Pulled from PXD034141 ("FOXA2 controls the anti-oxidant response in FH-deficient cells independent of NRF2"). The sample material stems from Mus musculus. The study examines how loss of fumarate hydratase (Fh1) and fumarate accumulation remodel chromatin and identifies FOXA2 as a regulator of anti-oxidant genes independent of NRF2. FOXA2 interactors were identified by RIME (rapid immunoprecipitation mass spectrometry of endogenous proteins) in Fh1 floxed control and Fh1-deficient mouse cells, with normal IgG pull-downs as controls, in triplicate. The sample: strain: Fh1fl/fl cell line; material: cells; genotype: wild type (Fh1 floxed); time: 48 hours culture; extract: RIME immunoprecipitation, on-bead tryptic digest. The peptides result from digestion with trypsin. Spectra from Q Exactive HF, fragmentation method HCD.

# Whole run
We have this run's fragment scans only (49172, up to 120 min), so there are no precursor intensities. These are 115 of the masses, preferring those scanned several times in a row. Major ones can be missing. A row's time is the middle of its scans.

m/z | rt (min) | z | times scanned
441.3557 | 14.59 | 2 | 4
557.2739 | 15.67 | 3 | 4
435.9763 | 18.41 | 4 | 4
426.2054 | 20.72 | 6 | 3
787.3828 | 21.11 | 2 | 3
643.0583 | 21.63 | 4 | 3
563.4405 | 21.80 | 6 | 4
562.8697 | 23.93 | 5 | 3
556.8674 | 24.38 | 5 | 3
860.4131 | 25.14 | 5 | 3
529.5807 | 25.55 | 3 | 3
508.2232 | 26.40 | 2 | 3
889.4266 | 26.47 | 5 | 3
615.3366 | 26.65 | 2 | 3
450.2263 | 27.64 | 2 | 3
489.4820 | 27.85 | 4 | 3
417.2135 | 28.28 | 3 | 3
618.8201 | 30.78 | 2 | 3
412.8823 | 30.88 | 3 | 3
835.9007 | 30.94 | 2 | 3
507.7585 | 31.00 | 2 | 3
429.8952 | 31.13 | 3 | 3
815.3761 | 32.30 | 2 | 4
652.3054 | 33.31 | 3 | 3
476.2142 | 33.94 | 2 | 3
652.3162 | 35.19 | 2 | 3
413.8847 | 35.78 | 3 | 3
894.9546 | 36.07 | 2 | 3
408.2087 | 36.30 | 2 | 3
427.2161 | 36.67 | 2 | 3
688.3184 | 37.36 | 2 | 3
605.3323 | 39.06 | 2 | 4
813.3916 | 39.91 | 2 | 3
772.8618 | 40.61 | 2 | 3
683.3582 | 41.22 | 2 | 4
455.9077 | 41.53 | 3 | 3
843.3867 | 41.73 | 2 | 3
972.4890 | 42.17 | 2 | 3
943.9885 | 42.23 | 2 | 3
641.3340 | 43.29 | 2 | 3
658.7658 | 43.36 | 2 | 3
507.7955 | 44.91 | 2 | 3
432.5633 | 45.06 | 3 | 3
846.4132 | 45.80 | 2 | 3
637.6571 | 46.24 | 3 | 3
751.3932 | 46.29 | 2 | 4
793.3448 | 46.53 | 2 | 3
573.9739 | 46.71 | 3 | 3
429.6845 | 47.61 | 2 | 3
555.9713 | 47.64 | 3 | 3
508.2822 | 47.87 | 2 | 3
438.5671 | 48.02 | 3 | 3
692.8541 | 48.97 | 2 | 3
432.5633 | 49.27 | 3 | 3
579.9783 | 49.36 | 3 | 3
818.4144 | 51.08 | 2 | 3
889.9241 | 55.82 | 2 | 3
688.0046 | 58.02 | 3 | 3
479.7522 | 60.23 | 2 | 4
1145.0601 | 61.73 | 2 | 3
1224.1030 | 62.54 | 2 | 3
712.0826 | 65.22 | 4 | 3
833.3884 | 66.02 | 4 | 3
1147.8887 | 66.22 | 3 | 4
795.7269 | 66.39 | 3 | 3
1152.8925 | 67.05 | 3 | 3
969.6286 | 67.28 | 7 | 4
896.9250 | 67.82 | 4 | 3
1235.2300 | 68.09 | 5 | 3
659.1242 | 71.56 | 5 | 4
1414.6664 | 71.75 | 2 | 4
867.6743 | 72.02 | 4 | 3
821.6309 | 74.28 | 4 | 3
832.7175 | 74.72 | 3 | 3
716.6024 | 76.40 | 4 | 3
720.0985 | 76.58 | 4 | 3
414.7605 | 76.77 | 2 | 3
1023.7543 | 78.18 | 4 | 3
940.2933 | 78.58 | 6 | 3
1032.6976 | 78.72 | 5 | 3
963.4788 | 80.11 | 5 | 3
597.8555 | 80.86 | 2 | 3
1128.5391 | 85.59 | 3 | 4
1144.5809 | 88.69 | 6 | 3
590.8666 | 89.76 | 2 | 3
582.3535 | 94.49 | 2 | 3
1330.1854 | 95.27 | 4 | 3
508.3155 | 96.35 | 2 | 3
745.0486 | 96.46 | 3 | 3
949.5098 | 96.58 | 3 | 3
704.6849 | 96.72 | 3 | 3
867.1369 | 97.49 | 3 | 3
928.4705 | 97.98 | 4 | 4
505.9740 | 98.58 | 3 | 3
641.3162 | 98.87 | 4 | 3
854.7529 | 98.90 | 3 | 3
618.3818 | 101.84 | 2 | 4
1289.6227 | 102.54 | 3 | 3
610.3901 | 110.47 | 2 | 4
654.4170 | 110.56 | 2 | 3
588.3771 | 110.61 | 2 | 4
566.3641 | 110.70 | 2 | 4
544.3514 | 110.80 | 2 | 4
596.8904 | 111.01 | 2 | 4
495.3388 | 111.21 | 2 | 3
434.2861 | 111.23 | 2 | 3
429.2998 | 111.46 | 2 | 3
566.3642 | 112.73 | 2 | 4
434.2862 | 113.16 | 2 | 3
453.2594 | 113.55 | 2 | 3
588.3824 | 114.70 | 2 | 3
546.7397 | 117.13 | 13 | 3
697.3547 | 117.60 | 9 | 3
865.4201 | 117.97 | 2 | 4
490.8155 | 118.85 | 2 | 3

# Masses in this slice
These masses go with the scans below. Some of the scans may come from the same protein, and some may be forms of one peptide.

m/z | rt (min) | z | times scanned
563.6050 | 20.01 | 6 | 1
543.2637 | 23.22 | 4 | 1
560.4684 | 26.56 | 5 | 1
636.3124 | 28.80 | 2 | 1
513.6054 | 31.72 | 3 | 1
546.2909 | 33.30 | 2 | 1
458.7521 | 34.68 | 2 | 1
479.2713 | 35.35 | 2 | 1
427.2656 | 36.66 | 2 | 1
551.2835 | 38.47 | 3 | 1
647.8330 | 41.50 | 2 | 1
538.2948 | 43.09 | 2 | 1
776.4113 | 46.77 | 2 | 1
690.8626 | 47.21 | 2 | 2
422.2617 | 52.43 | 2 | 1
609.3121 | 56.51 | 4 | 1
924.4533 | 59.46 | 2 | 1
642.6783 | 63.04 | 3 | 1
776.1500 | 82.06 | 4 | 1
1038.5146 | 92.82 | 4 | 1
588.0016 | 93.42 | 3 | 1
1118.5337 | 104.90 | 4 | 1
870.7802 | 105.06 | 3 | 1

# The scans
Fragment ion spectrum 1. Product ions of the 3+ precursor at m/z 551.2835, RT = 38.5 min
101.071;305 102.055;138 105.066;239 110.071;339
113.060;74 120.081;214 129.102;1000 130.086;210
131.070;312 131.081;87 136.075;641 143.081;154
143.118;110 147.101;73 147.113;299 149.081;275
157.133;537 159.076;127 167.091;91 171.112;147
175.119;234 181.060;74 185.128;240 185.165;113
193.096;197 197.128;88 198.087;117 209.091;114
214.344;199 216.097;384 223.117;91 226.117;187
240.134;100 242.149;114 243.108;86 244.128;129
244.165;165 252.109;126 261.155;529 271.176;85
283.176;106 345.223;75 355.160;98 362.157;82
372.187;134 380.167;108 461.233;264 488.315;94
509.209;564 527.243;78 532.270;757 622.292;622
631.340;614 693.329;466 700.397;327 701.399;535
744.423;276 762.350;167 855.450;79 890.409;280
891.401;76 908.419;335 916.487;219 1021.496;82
Peak labels:
- y1, 147.113
- y2, 261.155
- y2^2, 131.081
- y4, 461.233
- y5, 532.270
- y6, 631.340
- y7, 744.423
- b2, 252.109
- b3, 380.167
- b4, 509.209
- b5, 622.292
- b6, 693.329
- b8, 908.419
- b9, 1021.496
- y1-H2O, 129.102
- y1-NH3, 130.086
- y2-NH3, 244.128
- y3-H2O, 372.187
- y8-NH3, 855.450
- b3-H2O, 362.157
- b7-H2O, 762.350
- b8-H2O, 890.409
- b8-NH3, 891.401
- internal AA, 143.081
- internal VA-CO, 143.118
- internal LA-CO, 157.133
- internal AS, 159.076
- internal VA, 171.112
- internal LA, 185.128
- internal SQ-H2O, 198.087
- internal SQ, 216.097
- internal QL, 242.149
- internal NQ, 243.108
- immonium Q, 101.071
- immonium E, 102.055
- immonium H, 110.071
Plausible peptides:
#1 HNQELASQLVAAENK | 0.99
Protein: Centrosomal protein of 57 kDa (Cep57, Q8CEE0)

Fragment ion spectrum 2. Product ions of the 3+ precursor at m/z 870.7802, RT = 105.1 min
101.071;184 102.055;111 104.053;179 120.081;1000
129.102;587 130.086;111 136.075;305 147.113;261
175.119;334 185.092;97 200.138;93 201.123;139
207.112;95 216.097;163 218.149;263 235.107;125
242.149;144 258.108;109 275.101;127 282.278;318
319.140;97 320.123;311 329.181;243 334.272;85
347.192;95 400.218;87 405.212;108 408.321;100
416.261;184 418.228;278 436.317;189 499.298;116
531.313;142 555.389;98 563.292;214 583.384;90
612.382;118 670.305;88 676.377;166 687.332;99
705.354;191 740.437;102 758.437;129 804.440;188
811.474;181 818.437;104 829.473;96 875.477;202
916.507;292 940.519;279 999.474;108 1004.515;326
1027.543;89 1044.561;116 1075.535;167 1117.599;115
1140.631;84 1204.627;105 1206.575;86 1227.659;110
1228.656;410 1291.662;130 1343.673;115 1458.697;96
Peak labels:
- y1, 175.119
- y3, 416.261
- y5, 676.377
- y6, 804.440
- y7, 875.477
- y8, 1004.515
- y9, 1117.599
- y10, 1204.627
- y11, 1291.662
- b2, 235.107
- b7, 705.354
- b8, 818.437
- b10, 1075.535
- b11, 1206.575
- y4-CH4SO, 499.298
- y5-CH4SO, 612.382
- y6-CH4SO, 740.437
- y7-CH4SO, 811.474
- y8-CH4SO, 940.519
- y10-CH4SO, 1140.631
- y11-CH4SO, 1227.659
- a2, 207.112
- internal SQL, 329.181
- internal ASQL, 400.218
- immonium Q, 101.071
- immonium E, 102.055
- immonium M, 104.053
- immonium Y, 136.075
Plausible peptides:
#1 YASQLAAIQEMLSSLEAQLM[Oxidation]QIR | 0.99
Protein: Keratin, type I cytoskeletal 20 (Krt20, Q9D312) (or a close relative)

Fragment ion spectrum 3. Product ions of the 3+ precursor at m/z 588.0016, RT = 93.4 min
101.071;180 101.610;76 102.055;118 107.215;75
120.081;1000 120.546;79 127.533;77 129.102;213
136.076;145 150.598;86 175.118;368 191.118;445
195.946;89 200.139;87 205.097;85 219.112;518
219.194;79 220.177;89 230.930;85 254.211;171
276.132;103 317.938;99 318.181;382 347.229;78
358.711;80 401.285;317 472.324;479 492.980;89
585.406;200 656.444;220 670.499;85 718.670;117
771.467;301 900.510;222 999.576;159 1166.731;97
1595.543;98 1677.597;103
Peak labels:
- y1, 175.118
- y3, 401.285
- y4, 472.324
- y5, 585.406
- y6, 656.444
- y7, 771.467
- y8, 900.510
- y9, 999.576
- b2, 219.112
- b3, 318.181
- a2, 191.118
- internal GF, 205.097
- internal FQ, 276.132
- immonium Q, 101.071
- immonium E, 102.055
- immonium F, 120.081
Plausible peptides:
#1 AFVLGFQVEDALALIR | 0.99
Protein: RNA-binding protein PNO1 (Pno1, Q9CPS7)

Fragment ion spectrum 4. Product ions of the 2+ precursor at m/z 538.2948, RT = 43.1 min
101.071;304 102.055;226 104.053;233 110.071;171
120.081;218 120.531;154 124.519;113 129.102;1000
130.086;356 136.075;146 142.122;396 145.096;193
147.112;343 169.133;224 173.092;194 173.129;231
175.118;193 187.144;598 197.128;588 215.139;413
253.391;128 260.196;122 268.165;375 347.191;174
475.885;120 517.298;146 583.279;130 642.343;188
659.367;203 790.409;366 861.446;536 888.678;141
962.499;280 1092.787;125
Peak labels:
- y1, 147.112
- y3, 347.191
- y6, 659.367
- y7, 790.409
- y8, 861.446
- y9, 962.499
- b2, 215.139
- y1-H2O, 129.102
- y1-NH3, 130.086
- y6-NH3, 642.343
- b2-H2O, 197.128
- b3-H2O, 268.165
- a2, 187.144
- internal TA-CO, 145.096
- internal TA, 173.092
- immonium Q, 101.071
- immonium E, 102.055
- immonium M, 104.053
Plausible peptides:
#1 LTAMQALAEK | 0.99
Protein: Centrosomal protein of 57 kDa (Cep57, Q8CEE0)

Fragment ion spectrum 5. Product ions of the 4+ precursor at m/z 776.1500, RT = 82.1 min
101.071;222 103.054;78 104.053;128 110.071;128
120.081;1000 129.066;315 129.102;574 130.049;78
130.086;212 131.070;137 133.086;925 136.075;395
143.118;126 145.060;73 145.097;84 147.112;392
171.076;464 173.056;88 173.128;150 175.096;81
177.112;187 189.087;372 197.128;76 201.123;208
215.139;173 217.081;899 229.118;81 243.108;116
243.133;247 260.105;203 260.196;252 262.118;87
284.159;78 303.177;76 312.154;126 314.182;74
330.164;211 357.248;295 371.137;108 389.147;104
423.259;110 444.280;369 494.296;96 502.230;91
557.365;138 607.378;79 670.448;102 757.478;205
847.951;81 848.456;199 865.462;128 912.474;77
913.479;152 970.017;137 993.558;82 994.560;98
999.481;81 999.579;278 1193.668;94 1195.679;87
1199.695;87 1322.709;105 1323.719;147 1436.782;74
Peak labels:
- y1, 147.112
- y2, 260.196
- y3, 423.259
- y4, 494.296
- y5, 607.378
- y7, 865.462
- b9, 993.558
- b12, 1322.709
- b16^2, 912.474
- y1-H2O, 129.102
- y1-NH3, 130.086
- immonium Q, 101.071
- immonium M, 104.053
- immonium Y, 136.075
- b9 isotope, 994.560
- b12 isotope, 1323.719
Plausible peptides:
#1 VLD[Dehydrated]ELTLARTDLEMQIEGLNEELAYLK | 0.10
#2 VLDELT[Dehydrated]LARTDLEMQIEGLNEELAYLK | 0.10
#3 VLDELTLARTD[Dehydrated]LEMQIEGLNEELAYLK | 0.05
#4 VLDELTLART[Dehydrated]DLEMQIEGLNEELAYLK | 0.05
#5 something else | 0.70
The doubt is over which residue is modified.

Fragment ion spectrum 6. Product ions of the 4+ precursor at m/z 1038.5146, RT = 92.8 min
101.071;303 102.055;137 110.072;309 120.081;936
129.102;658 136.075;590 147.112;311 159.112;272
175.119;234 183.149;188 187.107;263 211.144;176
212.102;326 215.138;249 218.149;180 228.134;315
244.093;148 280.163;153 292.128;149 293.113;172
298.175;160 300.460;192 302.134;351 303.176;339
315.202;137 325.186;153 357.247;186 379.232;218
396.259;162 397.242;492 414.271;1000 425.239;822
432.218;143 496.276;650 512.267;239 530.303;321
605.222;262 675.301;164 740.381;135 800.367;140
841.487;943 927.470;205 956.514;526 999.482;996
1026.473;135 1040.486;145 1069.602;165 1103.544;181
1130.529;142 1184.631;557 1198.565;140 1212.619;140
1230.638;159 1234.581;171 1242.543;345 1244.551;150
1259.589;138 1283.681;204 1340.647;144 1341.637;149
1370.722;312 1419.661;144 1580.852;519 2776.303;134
Peak labels:
- y1, 147.112
- y9, 1103.544
- y10, 1234.581
- y12, 1419.661
- y17^2, 1026.473
- b3, 315.202
- b4, 414.271
- y1-H2O, 129.102
- y8-NH3, 999.482
- b3-NH3, 298.175
- b4-H2O, 396.259
- b4-NH3, 397.242
- internal SDV, 302.134
- immonium Q, 101.071
- immonium E, 102.055
- immonium H, 110.072
- immonium F, 120.081
Plausible peptides:
#1 KSVVPPSSSVNEELSDVLQTLQDEFGQMSFDHQQLTK selected as M+3 | 0.30
#2 KSVVPPSSSVN[Deamidated]EELSDVLQTLQDEFGQMSFDHQQLTK selected as M+2 | 0.30
#3 something else | 0.40
Deamidation and a 13C precursor both add about 1 Da.
Protein: Centrosomal protein of 57 kDa (Cep57, Q8CEE0), if the peptide is right

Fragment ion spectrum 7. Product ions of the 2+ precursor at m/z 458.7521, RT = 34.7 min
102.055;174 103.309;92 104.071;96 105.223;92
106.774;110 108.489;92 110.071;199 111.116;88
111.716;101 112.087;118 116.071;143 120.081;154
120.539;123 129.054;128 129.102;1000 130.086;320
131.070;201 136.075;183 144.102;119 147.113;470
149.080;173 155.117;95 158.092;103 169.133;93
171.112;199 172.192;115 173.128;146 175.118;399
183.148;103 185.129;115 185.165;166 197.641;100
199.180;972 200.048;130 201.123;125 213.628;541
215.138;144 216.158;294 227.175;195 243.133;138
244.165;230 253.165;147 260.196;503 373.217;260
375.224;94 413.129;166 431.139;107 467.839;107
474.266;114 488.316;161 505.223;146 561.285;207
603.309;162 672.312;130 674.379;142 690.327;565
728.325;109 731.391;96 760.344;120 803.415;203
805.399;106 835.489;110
Peak labels:
- y1, 147.113
- y2, 260.196
- y3, 375.224
- y5, 561.285
- y6, 690.327
- y7, 803.415
- b2, 227.175
- y1-H2O, 129.102
- y1-NH3, 130.086
- y6-H2O, 672.312
- a2, 199.180
- internal EGED, 431.139
- immonium E, 102.055
Plausible peptides:
#1 LLEGEDIK | 0.99
Protein: Keratin, type I cytoskeletal 20 (Krt20, Q9D312) (or a close relative)

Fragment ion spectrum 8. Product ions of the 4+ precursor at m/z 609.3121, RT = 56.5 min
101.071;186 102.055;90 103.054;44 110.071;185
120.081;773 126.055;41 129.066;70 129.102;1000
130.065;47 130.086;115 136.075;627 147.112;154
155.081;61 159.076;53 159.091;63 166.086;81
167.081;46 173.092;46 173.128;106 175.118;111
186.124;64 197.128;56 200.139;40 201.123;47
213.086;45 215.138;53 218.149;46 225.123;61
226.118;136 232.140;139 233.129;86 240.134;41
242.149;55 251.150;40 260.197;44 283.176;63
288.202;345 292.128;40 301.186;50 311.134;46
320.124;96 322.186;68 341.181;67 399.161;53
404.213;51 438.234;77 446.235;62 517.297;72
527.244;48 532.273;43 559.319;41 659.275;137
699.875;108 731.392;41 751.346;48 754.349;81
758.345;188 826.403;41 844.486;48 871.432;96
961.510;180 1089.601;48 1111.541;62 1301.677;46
Peak labels:
- y1, 175.118
- y2, 288.202
- y8, 961.510
- y9, 1089.601
- y11, 1301.677
- y12^2, 699.875
- b4, 399.161
- b6, 659.275
- b7, 758.345
- b8, 871.432
- internal PD, 213.086
- internal PDK, 341.181
- internal PPDK, 438.234
- immonium H, 110.071
- immonium F, 120.081
- immonium Y, 136.075
Plausible peptides:
#1 HSSSPYVLYPPDKPFLNSDLR selected as M+2 | 0.99
Protein: Centrosomal protein of 57 kDa (Cep57, Q8CEE0)

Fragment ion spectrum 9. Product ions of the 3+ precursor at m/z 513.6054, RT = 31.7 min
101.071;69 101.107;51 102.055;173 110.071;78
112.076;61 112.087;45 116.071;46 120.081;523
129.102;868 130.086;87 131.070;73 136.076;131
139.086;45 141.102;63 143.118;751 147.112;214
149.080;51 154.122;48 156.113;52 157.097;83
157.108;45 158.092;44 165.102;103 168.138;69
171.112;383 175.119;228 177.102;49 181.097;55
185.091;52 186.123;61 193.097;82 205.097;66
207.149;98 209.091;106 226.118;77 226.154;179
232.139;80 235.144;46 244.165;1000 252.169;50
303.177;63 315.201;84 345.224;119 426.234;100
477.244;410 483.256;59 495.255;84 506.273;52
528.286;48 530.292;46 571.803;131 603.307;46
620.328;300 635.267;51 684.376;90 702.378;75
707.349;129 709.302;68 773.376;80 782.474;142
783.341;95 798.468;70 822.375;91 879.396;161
Peak labels:
- y1, 175.119
- y2, 303.177
- y6, 684.376
- y10^2, 528.286
- y11^2, 571.803
- y12^2, 620.328
- b2, 171.112
- y1-H2O, 157.108
- y1-NH3, 158.092
- a2, 143.118
- immonium Q, 101.071
- immonium E, 102.055
- immonium R-NH3, 112.087
Plausible peptides:
#1 GLEPSGASRPNLGQR | 0.99
Protein: Protein FAM83H (Fam83h, Q148V8)
Another precursor seems to contribute: FGDSNTVMR (2+), giving b2 205.097, y4 506.273, y6 707.349, y7 822.375, y8 879.396

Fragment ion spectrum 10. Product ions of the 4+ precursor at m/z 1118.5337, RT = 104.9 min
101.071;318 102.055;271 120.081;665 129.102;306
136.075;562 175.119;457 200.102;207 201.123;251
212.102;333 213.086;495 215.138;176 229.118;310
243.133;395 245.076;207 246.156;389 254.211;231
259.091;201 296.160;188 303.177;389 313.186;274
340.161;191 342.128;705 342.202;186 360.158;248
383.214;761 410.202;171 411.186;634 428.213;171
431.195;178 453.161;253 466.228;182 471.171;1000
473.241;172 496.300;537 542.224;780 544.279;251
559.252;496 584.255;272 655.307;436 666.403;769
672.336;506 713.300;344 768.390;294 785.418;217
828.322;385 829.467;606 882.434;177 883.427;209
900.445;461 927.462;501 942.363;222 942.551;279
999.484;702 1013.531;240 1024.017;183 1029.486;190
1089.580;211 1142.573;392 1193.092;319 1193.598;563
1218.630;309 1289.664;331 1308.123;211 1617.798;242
Peak labels:
- y1, 175.119
- y2, 246.156
- y3, 383.214
- y4, 496.300
- y6, 666.403
- y7, 829.467
- y8, 942.551
- y9, 1089.580
- y10, 1218.630
- y11, 1289.664
- y14, 1617.798
- y21^2, 1193.092
- y23^2, 1308.123
- b2, 200.102
- b3, 313.186
- b4, 428.213
- b5, 559.252
- b6, 672.336
- b7, 785.418
- b8, 900.445
- b9, 1013.531
- b10, 1142.573
- b3-NH3, 296.160
- b4-H2O, 410.202
- b4-NH3, 411.186
- b5-NH3, 542.224
- b6-NH3, 655.307
- b7-NH3, 768.390
- b8-H2O, 882.434
- b8-NH3, 883.427
- a1, 101.071
- internal LD-CO, 201.123
- internal PN, 212.102
- internal PD, 213.086
- internal LE-CO, 215.138
- internal LD, 229.118
- internal LE, 243.133
- internal DE, 245.076
- internal EE, 259.091
- internal PNQ, 340.161
- internal EPD, 342.128
- internal ILD, 342.202
- internal LDM, 360.158
- internal ALDM, 431.195
- internal EPDE, 471.171
- internal LDMI, 473.241
- internal PDEEL, 584.255
- internal PDEELE, 713.300
- immonium E, 102.055
- immonium Y, 136.075
- y21^2 isotope, 1193.598
Plausible peptides:
#1 QALDMILDLEPDEELEDN[Deamidated]PNQSDLIEQAAEM[Oxidation]LYGLIHAR selected as M+2 | 0.40
#2 QALDMILDLEPDEELEDNPNQSDLIEQAAEM[Oxidation]LYGLIHAR selected as M+3 | 0.25
#3 QALDMILDLEPDEELEDNPN[Deamidated]QSDLIEQAAEM[Oxidation]LYGLIHAR selected as M+2 | 0.20
#4 something else | 0.15
Deamidation and a 13C precursor both add about 1 Da.
Protein: Casein kinase II subunit beta (Csnk2b, P67871)

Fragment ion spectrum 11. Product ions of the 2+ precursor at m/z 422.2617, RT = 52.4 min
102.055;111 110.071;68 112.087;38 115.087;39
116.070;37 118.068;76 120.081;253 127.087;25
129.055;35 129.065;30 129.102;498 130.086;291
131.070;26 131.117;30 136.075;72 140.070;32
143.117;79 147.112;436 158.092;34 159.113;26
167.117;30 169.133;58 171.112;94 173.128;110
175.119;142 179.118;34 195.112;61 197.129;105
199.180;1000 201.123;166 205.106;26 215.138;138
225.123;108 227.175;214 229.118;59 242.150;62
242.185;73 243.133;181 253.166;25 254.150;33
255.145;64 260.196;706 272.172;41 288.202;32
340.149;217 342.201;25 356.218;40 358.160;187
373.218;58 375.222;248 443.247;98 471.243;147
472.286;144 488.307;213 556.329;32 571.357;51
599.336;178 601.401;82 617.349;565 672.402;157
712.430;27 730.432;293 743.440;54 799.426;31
Peak labels:
- y1, 147.112
- y2, 260.196
- y3, 375.222
- y4, 488.307
- y5, 617.349
- y6, 730.432
- b2, 227.175
- b3, 356.218
- y1-H2O, 129.102
- y1-NH3, 130.086
- y2-H2O, 242.185
- y5-H2O, 599.336
- a2, 199.180
- internal ID-CO, 201.123
- internal LE-CO, 215.138
- internal LE-H2O, 225.123
- internal ID, 229.118
- internal LE, 243.133
- internal EID-H2O, 340.149
- internal IDL, 342.201
- internal EID, 358.160
- internal LEID, 471.243
- immonium E, 102.055
Plausible peptides:
#1 LLEIDLK | 0.99
Protein: Serine/arginine-rich splicing factor 6 (Srsf6, Q3TWW8)

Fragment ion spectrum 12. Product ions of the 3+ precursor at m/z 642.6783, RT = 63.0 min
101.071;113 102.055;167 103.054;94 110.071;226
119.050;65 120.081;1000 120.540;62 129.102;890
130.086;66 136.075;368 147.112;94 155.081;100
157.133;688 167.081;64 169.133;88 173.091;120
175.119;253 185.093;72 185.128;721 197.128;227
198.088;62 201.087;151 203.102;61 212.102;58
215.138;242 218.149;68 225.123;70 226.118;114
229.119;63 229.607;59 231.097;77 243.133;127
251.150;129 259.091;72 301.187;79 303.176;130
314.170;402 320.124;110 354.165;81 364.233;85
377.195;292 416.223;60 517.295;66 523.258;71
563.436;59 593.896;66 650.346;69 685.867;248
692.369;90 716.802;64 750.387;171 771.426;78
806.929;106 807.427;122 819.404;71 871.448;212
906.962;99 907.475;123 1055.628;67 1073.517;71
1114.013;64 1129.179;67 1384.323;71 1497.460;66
Peak labels:
- y1, 175.119
- y3, 377.195
- y7, 819.404
- y12^2, 685.867
- y13^2, 750.387
- y14^2, 806.929
- y15^2, 871.448
- y16^2, 906.962
- b2, 185.128
- b3, 314.170
- a2, 157.133
- internal LEE[Dehydrated], 354.165
- immonium Q, 101.071
- immonium E, 102.055
- y14^2 isotope, 807.427
Plausible peptides:
#1 LAELEE[Dehydrated]ALQKAKQDMAR | 0.65
#2 LAELEEALQKAKQD[Dehydrated]MAR | 0.20
#3 something else | 0.15
The doubt is over which residue is modified.
Protein: Keratin, type II cytoskeletal 5 (KRT5, P13647, Homo sapiens) (or a close relative), a common contaminant, if the peptide is right

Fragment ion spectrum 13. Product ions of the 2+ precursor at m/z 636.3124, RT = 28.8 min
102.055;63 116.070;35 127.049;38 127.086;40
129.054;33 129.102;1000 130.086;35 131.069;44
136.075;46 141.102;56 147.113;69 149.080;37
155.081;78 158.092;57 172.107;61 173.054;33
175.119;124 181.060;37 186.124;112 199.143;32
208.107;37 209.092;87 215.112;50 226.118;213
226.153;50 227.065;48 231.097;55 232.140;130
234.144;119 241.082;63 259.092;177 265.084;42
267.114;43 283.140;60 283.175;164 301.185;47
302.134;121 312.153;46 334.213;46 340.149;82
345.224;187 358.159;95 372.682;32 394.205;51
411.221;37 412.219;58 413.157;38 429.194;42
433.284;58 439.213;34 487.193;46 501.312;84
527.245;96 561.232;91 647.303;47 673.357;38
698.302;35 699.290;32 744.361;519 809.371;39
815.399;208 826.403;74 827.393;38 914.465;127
Peak labels:
- y1, 175.119
- y7, 647.303
- y8, 744.361
- y8^2, 372.682
- y9, 815.399
- y10, 914.465
- b2, 259.092
- b3, 358.159
- y1-NH3, 158.092
- b2-H2O, 241.082
- b3-H2O, 340.149
- b4-H2O, 439.213
- a1, 102.055
- a2, 231.097
- internal APG, 226.118
- internal APGG, 283.140
Plausible peptides:
#1 EEVVAPGGAGTER | 0.99
Protein: Protein FAM83H (Fam83h, Q148V8)

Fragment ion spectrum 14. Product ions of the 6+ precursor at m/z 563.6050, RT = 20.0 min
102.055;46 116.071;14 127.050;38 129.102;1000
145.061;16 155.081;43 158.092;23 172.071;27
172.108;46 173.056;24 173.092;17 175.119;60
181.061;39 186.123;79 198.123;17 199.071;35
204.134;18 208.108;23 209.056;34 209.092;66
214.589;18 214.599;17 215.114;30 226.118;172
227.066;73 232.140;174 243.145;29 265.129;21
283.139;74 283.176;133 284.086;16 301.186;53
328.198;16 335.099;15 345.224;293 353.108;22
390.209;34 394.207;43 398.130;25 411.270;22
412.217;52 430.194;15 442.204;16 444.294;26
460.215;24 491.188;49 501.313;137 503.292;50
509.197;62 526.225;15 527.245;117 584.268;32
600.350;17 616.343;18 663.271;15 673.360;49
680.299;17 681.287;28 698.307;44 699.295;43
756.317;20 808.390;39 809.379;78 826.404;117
Peak labels: none made
Plausible peptides: no reliable match

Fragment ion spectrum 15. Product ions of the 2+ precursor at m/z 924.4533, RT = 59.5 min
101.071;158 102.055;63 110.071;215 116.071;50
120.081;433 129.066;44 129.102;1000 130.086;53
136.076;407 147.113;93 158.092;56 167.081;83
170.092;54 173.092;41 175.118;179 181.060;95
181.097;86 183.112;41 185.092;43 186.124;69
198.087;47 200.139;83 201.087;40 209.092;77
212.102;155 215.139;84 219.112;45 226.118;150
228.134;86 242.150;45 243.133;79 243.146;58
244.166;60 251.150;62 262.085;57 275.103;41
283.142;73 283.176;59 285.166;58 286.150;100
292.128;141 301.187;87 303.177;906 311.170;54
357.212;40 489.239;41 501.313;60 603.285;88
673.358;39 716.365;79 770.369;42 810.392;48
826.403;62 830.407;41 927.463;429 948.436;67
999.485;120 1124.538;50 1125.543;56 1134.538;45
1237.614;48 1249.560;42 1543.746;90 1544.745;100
Peak labels:
- y1, 175.118
- y3, 303.177
- y5, 489.239
- y1-NH3, 158.092
- y3-H2O, 285.166
- y3-NH3, 286.150
- immonium Q, 101.071
- immonium E, 102.055
Plausible peptides:
#1 KRQAEQSSAAGQDGEAGR selected as M+2 | 0.60
#2 something else | 0.40
Protein: RNA-binding protein PNO1 (Pno1, Q9CPS7), if the peptide is right

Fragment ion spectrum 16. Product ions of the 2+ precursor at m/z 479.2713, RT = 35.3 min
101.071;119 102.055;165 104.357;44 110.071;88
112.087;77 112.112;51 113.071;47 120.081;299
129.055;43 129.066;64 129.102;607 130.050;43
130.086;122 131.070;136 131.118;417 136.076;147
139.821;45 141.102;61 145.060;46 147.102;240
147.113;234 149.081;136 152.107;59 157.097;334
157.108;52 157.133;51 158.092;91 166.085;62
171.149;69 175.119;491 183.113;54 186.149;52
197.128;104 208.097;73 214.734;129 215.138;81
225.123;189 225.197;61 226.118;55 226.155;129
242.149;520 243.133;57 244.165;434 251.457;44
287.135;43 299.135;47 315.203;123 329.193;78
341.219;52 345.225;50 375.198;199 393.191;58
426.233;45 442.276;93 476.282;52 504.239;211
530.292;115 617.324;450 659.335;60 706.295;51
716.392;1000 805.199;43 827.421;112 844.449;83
Peak labels:
- y1, 175.119
- y3, 375.198
- y4, 504.239
- y5, 617.324
- y6, 716.392
- y7, 844.449
- b2, 242.149
- b3, 341.219
- y1-H2O, 157.108
- y1-NH3, 158.092
- y2-NH3, 287.135
- y7-NH3, 827.421
- b2-NH3, 225.123
- immonium Q, 101.071
- immonium E, 102.055
- immonium R-NH3, 112.087
Plausible peptides:
#1 IQVLEAER | 0.99
Protein: Centrosomal protein of 55 kDa (Cep55, Q8BT07)

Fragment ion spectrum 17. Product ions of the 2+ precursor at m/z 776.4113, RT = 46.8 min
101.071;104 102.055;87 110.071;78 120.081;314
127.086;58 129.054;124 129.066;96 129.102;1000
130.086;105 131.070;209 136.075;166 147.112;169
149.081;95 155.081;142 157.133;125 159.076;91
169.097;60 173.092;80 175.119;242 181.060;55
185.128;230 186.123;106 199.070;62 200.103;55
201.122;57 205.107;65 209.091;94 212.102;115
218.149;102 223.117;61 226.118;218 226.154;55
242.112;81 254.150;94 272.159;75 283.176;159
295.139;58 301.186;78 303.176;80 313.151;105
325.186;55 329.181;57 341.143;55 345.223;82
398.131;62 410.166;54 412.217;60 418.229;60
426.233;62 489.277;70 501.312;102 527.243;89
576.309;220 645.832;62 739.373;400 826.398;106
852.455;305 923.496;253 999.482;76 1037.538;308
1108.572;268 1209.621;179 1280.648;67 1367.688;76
Peak labels:
- y1, 175.119
- y4, 489.277
- y5, 576.309
- y6, 739.373
- y7, 852.455
- y8, 923.496
- y9, 1037.538
- y10, 1108.572
- y11, 1209.621
- y12, 1280.648
- y13, 1367.688
- b2, 185.128
- b3, 272.159
- b3-H2O, 254.150
- b4-H2O, 325.186
- b5-H2O, 426.233
- a2, 157.133
- immonium Y, 136.075
Plausible peptides:
#1 LASATANALYSSNLR | 0.99
Protein: Protein FAM83H (Fam83h, Q148V8)

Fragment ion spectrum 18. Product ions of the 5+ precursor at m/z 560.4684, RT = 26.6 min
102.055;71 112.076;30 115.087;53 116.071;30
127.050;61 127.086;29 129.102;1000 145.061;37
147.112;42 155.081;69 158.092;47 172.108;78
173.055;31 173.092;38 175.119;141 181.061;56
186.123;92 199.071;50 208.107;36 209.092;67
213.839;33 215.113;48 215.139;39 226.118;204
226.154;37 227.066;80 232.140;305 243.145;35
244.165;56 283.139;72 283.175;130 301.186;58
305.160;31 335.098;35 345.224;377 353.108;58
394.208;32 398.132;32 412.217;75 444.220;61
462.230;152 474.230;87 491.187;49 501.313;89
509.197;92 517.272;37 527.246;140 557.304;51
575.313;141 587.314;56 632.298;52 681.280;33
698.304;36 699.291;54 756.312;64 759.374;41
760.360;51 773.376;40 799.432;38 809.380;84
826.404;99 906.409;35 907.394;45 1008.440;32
Peak labels:
- y1, 175.119
- y2, 232.140
- y4, 462.230
- b2, 283.175
- b3, 412.217
- b4, 527.246
- b7, 906.409
- y1-NH3, 158.092
- y2-NH3, 215.113
- y4-H2O, 444.220
- b3-H2O, 394.208
- immonium E, 102.055
Plausible peptides:
#1 [Delta:H(2)C(2)]-KQEDFMTTM[Oxidation]DANEEKINAVVETGR | 0.20
#2 [Delta:H(2)C(2)]-KQEDFM[Oxidation]TTMDANEEKINAVVETGR | 0.05
#3 something else | 0.75
The doubt is over which residue is modified.
Protein: Spectrin beta chain, non-erythrocytic 1 (Sptbn1, Q62261), if the peptide is right

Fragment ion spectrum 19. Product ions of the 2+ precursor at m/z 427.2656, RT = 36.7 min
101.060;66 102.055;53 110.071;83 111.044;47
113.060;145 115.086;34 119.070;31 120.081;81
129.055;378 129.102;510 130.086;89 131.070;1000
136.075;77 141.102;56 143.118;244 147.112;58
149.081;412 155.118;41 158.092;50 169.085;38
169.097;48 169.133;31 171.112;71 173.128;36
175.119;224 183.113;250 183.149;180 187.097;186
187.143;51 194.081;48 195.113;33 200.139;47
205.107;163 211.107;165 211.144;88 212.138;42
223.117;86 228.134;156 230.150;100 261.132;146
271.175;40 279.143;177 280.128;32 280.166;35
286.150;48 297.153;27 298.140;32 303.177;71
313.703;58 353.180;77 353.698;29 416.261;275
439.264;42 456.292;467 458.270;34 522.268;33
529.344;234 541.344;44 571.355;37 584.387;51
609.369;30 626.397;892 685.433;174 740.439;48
Peak labels:
- y1, 175.119
- y2, 303.177
- y3, 416.261
- y4, 529.344
- y5, 626.397
- y5^2, 313.703
- y6, 740.439
- b2, 228.134
- y1-NH3, 158.092
- y2-NH3, 286.150
- y5-NH3, 609.369
- b2-NH3, 211.107
- a2, 200.139
Plausible peptides:
#1 LNPLIQR | 0.99
Protein: Protein FAM83H (Fam83h, Q148V8)

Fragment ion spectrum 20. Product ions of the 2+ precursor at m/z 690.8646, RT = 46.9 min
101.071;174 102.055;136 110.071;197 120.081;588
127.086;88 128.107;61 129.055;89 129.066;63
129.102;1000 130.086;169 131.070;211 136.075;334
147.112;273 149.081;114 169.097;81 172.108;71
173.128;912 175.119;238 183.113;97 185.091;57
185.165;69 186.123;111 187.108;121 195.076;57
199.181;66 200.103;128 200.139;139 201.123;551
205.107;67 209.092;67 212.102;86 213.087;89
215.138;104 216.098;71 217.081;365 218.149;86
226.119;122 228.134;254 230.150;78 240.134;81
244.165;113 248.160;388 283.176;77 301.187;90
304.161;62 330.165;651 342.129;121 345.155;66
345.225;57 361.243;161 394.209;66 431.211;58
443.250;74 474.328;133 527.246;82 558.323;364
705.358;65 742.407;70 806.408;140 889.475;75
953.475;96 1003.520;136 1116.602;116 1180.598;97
Peak labels:
- y1, 147.112
- y5, 558.323
- y6, 705.358
- y7, 806.408
- y8, 953.475
- y10, 1180.598
- b2, 201.123
- y1-H2O, 129.102
- y1-NH3, 130.086
- y7-CH4SO, 742.407
- y8-CH4SO, 889.475
- y9-CH4SO, 1003.520
- y10-CH4SO, 1116.602
- b2-H2O, 183.113
- a2, 173.128
- immonium F, 120.081
Plausible peptides:
#1 TVINFTM[Oxidation]PNTVK | 0.95
Protein: Probable ATP-dependent RNA helicase DDX27 (Ddx27, Q921N6)

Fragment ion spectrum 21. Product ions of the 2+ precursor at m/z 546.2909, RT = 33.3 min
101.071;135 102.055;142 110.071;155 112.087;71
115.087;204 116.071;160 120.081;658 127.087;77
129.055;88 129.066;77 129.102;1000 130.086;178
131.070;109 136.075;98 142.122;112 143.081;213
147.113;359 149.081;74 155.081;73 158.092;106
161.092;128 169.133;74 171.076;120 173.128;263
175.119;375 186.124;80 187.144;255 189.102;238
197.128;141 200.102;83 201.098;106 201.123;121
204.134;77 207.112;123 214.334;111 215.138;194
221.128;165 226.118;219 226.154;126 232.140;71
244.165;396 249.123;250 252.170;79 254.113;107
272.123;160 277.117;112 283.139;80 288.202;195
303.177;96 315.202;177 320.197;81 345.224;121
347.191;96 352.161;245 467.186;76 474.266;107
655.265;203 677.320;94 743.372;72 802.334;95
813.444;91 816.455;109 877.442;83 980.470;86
Against scan 4, this peptide measures about 15.99 Da heavier. The peaks in common include that scan's b2, y1 and y3. Moved by the same mass: that scan's y8 to 877.442.
Peak labels:
- y1, 147.113
- y3, 347.191
- y8, 877.442
- b2, 215.138
- y1-H2O, 129.102
- y1-NH3, 130.086
- y8-CH4SO, 813.444
- b2-H2O, 197.128
- a2, 187.144
- immonium Q, 101.071
- immonium E, 102.055
Plausible peptides:
#1 LTAM[Oxidation]QALAEK | 0.90
Protein: Centrosomal protein of 57 kDa (Cep57, Q8CEE0)

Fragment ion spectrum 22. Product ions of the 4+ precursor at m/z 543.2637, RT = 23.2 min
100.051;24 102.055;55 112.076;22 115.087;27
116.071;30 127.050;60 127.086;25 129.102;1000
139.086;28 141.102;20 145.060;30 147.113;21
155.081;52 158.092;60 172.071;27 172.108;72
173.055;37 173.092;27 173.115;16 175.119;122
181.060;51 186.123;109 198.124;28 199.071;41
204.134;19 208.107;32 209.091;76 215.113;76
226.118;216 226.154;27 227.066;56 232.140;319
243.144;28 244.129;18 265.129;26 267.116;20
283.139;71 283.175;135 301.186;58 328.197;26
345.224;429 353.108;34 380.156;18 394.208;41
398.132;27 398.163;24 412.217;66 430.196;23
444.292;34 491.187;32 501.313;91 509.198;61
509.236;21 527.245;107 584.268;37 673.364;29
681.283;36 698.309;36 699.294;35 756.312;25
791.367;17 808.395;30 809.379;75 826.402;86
Peak labels: none made
Plausible peptides: unknown

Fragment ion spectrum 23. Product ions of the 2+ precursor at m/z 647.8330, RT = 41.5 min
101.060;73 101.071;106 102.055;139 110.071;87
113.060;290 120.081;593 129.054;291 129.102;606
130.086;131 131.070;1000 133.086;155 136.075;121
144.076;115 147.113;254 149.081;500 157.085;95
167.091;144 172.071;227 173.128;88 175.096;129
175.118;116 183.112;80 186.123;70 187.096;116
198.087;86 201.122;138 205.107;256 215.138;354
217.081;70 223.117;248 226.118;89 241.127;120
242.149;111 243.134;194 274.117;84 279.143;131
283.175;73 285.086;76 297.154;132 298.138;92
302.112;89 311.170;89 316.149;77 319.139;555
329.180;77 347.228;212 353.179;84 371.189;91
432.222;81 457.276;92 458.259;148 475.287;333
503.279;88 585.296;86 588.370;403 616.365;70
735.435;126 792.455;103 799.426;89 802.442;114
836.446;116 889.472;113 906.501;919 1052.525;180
Peak labels:
- y1, 147.113
- y4, 503.279
- y5, 616.365
- y7, 836.446
- y9, 1052.525
- b2, 243.134
- y1-H2O, 129.102
- y1-NH3, 130.086
- a2, 215.138
- immonium Q, 101.071
- immonium E, 102.055
- immonium Y, 136.075
Plausible peptides:
#1 IESEGYLQVEK | 0.90
Protein: Centrosomal protein of 55 kDa (Cep55, Q8BT07)

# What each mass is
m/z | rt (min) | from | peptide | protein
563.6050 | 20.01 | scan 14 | unlabelled | -
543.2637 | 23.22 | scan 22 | unlabelled | -
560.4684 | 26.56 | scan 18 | [Delta:H(2)C(2)]-KQEDFMTTM[Oxidation]DANEEKINAVVETGR (only a guess) | Sptbn1, if the peptide is right
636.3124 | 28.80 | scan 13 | EEVVAPGGAGTER | Fam83h
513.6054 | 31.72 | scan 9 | GLEPSGASRPNLGQR | Fam83h
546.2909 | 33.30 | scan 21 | LTAM[Oxidation]QALAEK | Cep57
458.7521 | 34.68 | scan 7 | LLEGEDIK | Krt20 (or a close relative)
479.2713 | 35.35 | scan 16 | IQVLEAER | Cep55
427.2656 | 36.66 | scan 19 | LNPLIQR | Fam83h
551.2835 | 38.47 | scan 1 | HNQELASQLVAAENK | Cep57
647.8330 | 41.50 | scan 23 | IESEGYLQVEK | Cep55
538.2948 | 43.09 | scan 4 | LTAMQALAEK | Cep57
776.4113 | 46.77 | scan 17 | LASATANALYSSNLR | Fam83h
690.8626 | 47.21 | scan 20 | TVINFTM[Oxidation]PNTVK | Ddx27
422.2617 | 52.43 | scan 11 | LLEIDLK | Srsf6
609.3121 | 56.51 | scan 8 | HSSSPYVLYPPDKPFLNSDLR selected as M+2 | Cep57
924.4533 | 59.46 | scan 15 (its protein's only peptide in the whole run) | KRQAEQSSAAGQDGEAGR selected as M+2 (uncertain) | Pno1, if the peptide is right (rests on one peptide)
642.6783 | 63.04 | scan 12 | LAELEE[Dehydrated]ALQKAKQDMAR (uncertain) | KRT5 of Homo sapiens (or a close relative), a contaminant, if the peptide is right
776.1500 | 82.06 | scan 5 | VLD[Dehydrated]ELTLARTDLEMQIEGLNEELAYLK (only a guess) | -
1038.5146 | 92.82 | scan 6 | KSVVPPSSSVNEELSDVLQTLQDEFGQMSFDHQQLTK selected as M+3 (only a guess) | Cep57, if the peptide is right
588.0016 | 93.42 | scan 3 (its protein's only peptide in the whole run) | AFVLGFQVEDALALIR | Pno1 (rests on one peptide)
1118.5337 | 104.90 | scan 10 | QALDMILDLEPDEELEDN[Deamidated]PNQSDLIEQAAEM[Oxidation]LYGLIHAR selected as M+2 (uncertain) | Csnk2b
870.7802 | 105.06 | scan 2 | YASQLAAIQEMLSSLEAQLM[Oxidation]QIR | Krt20 (or a close relative)

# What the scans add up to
- Scans 1, 4, 8 and 21: 3 peptides of Centrosomal protein of 57 kDa (Cep57, Q8CEE0). These scans cover residues 31-51, 125-139 and 199-208 of its 500 residues. Scan 6 may belong here too.
- Scans 2 and 7: 2 peptides of Keratin, type I cytoskeletal 20 (Krt20, Q9D312). These scans cover residues 328-350 and 380-387 of its 431 residues.
- Scans 9, 13, 17 and 19: 4 peptides of Protein FAM83H (Fam83h, Q148V8). These scans cover residues 532-546, 665-671, 764-776 and 1055-1069 of its 1209 residues.
- Scans 16 and 23: 2 peptides of Centrosomal protein of 55 kDa (Cep55, Q8BT07). These scans cover residues 63-70 and 223-233 of its 462 residues.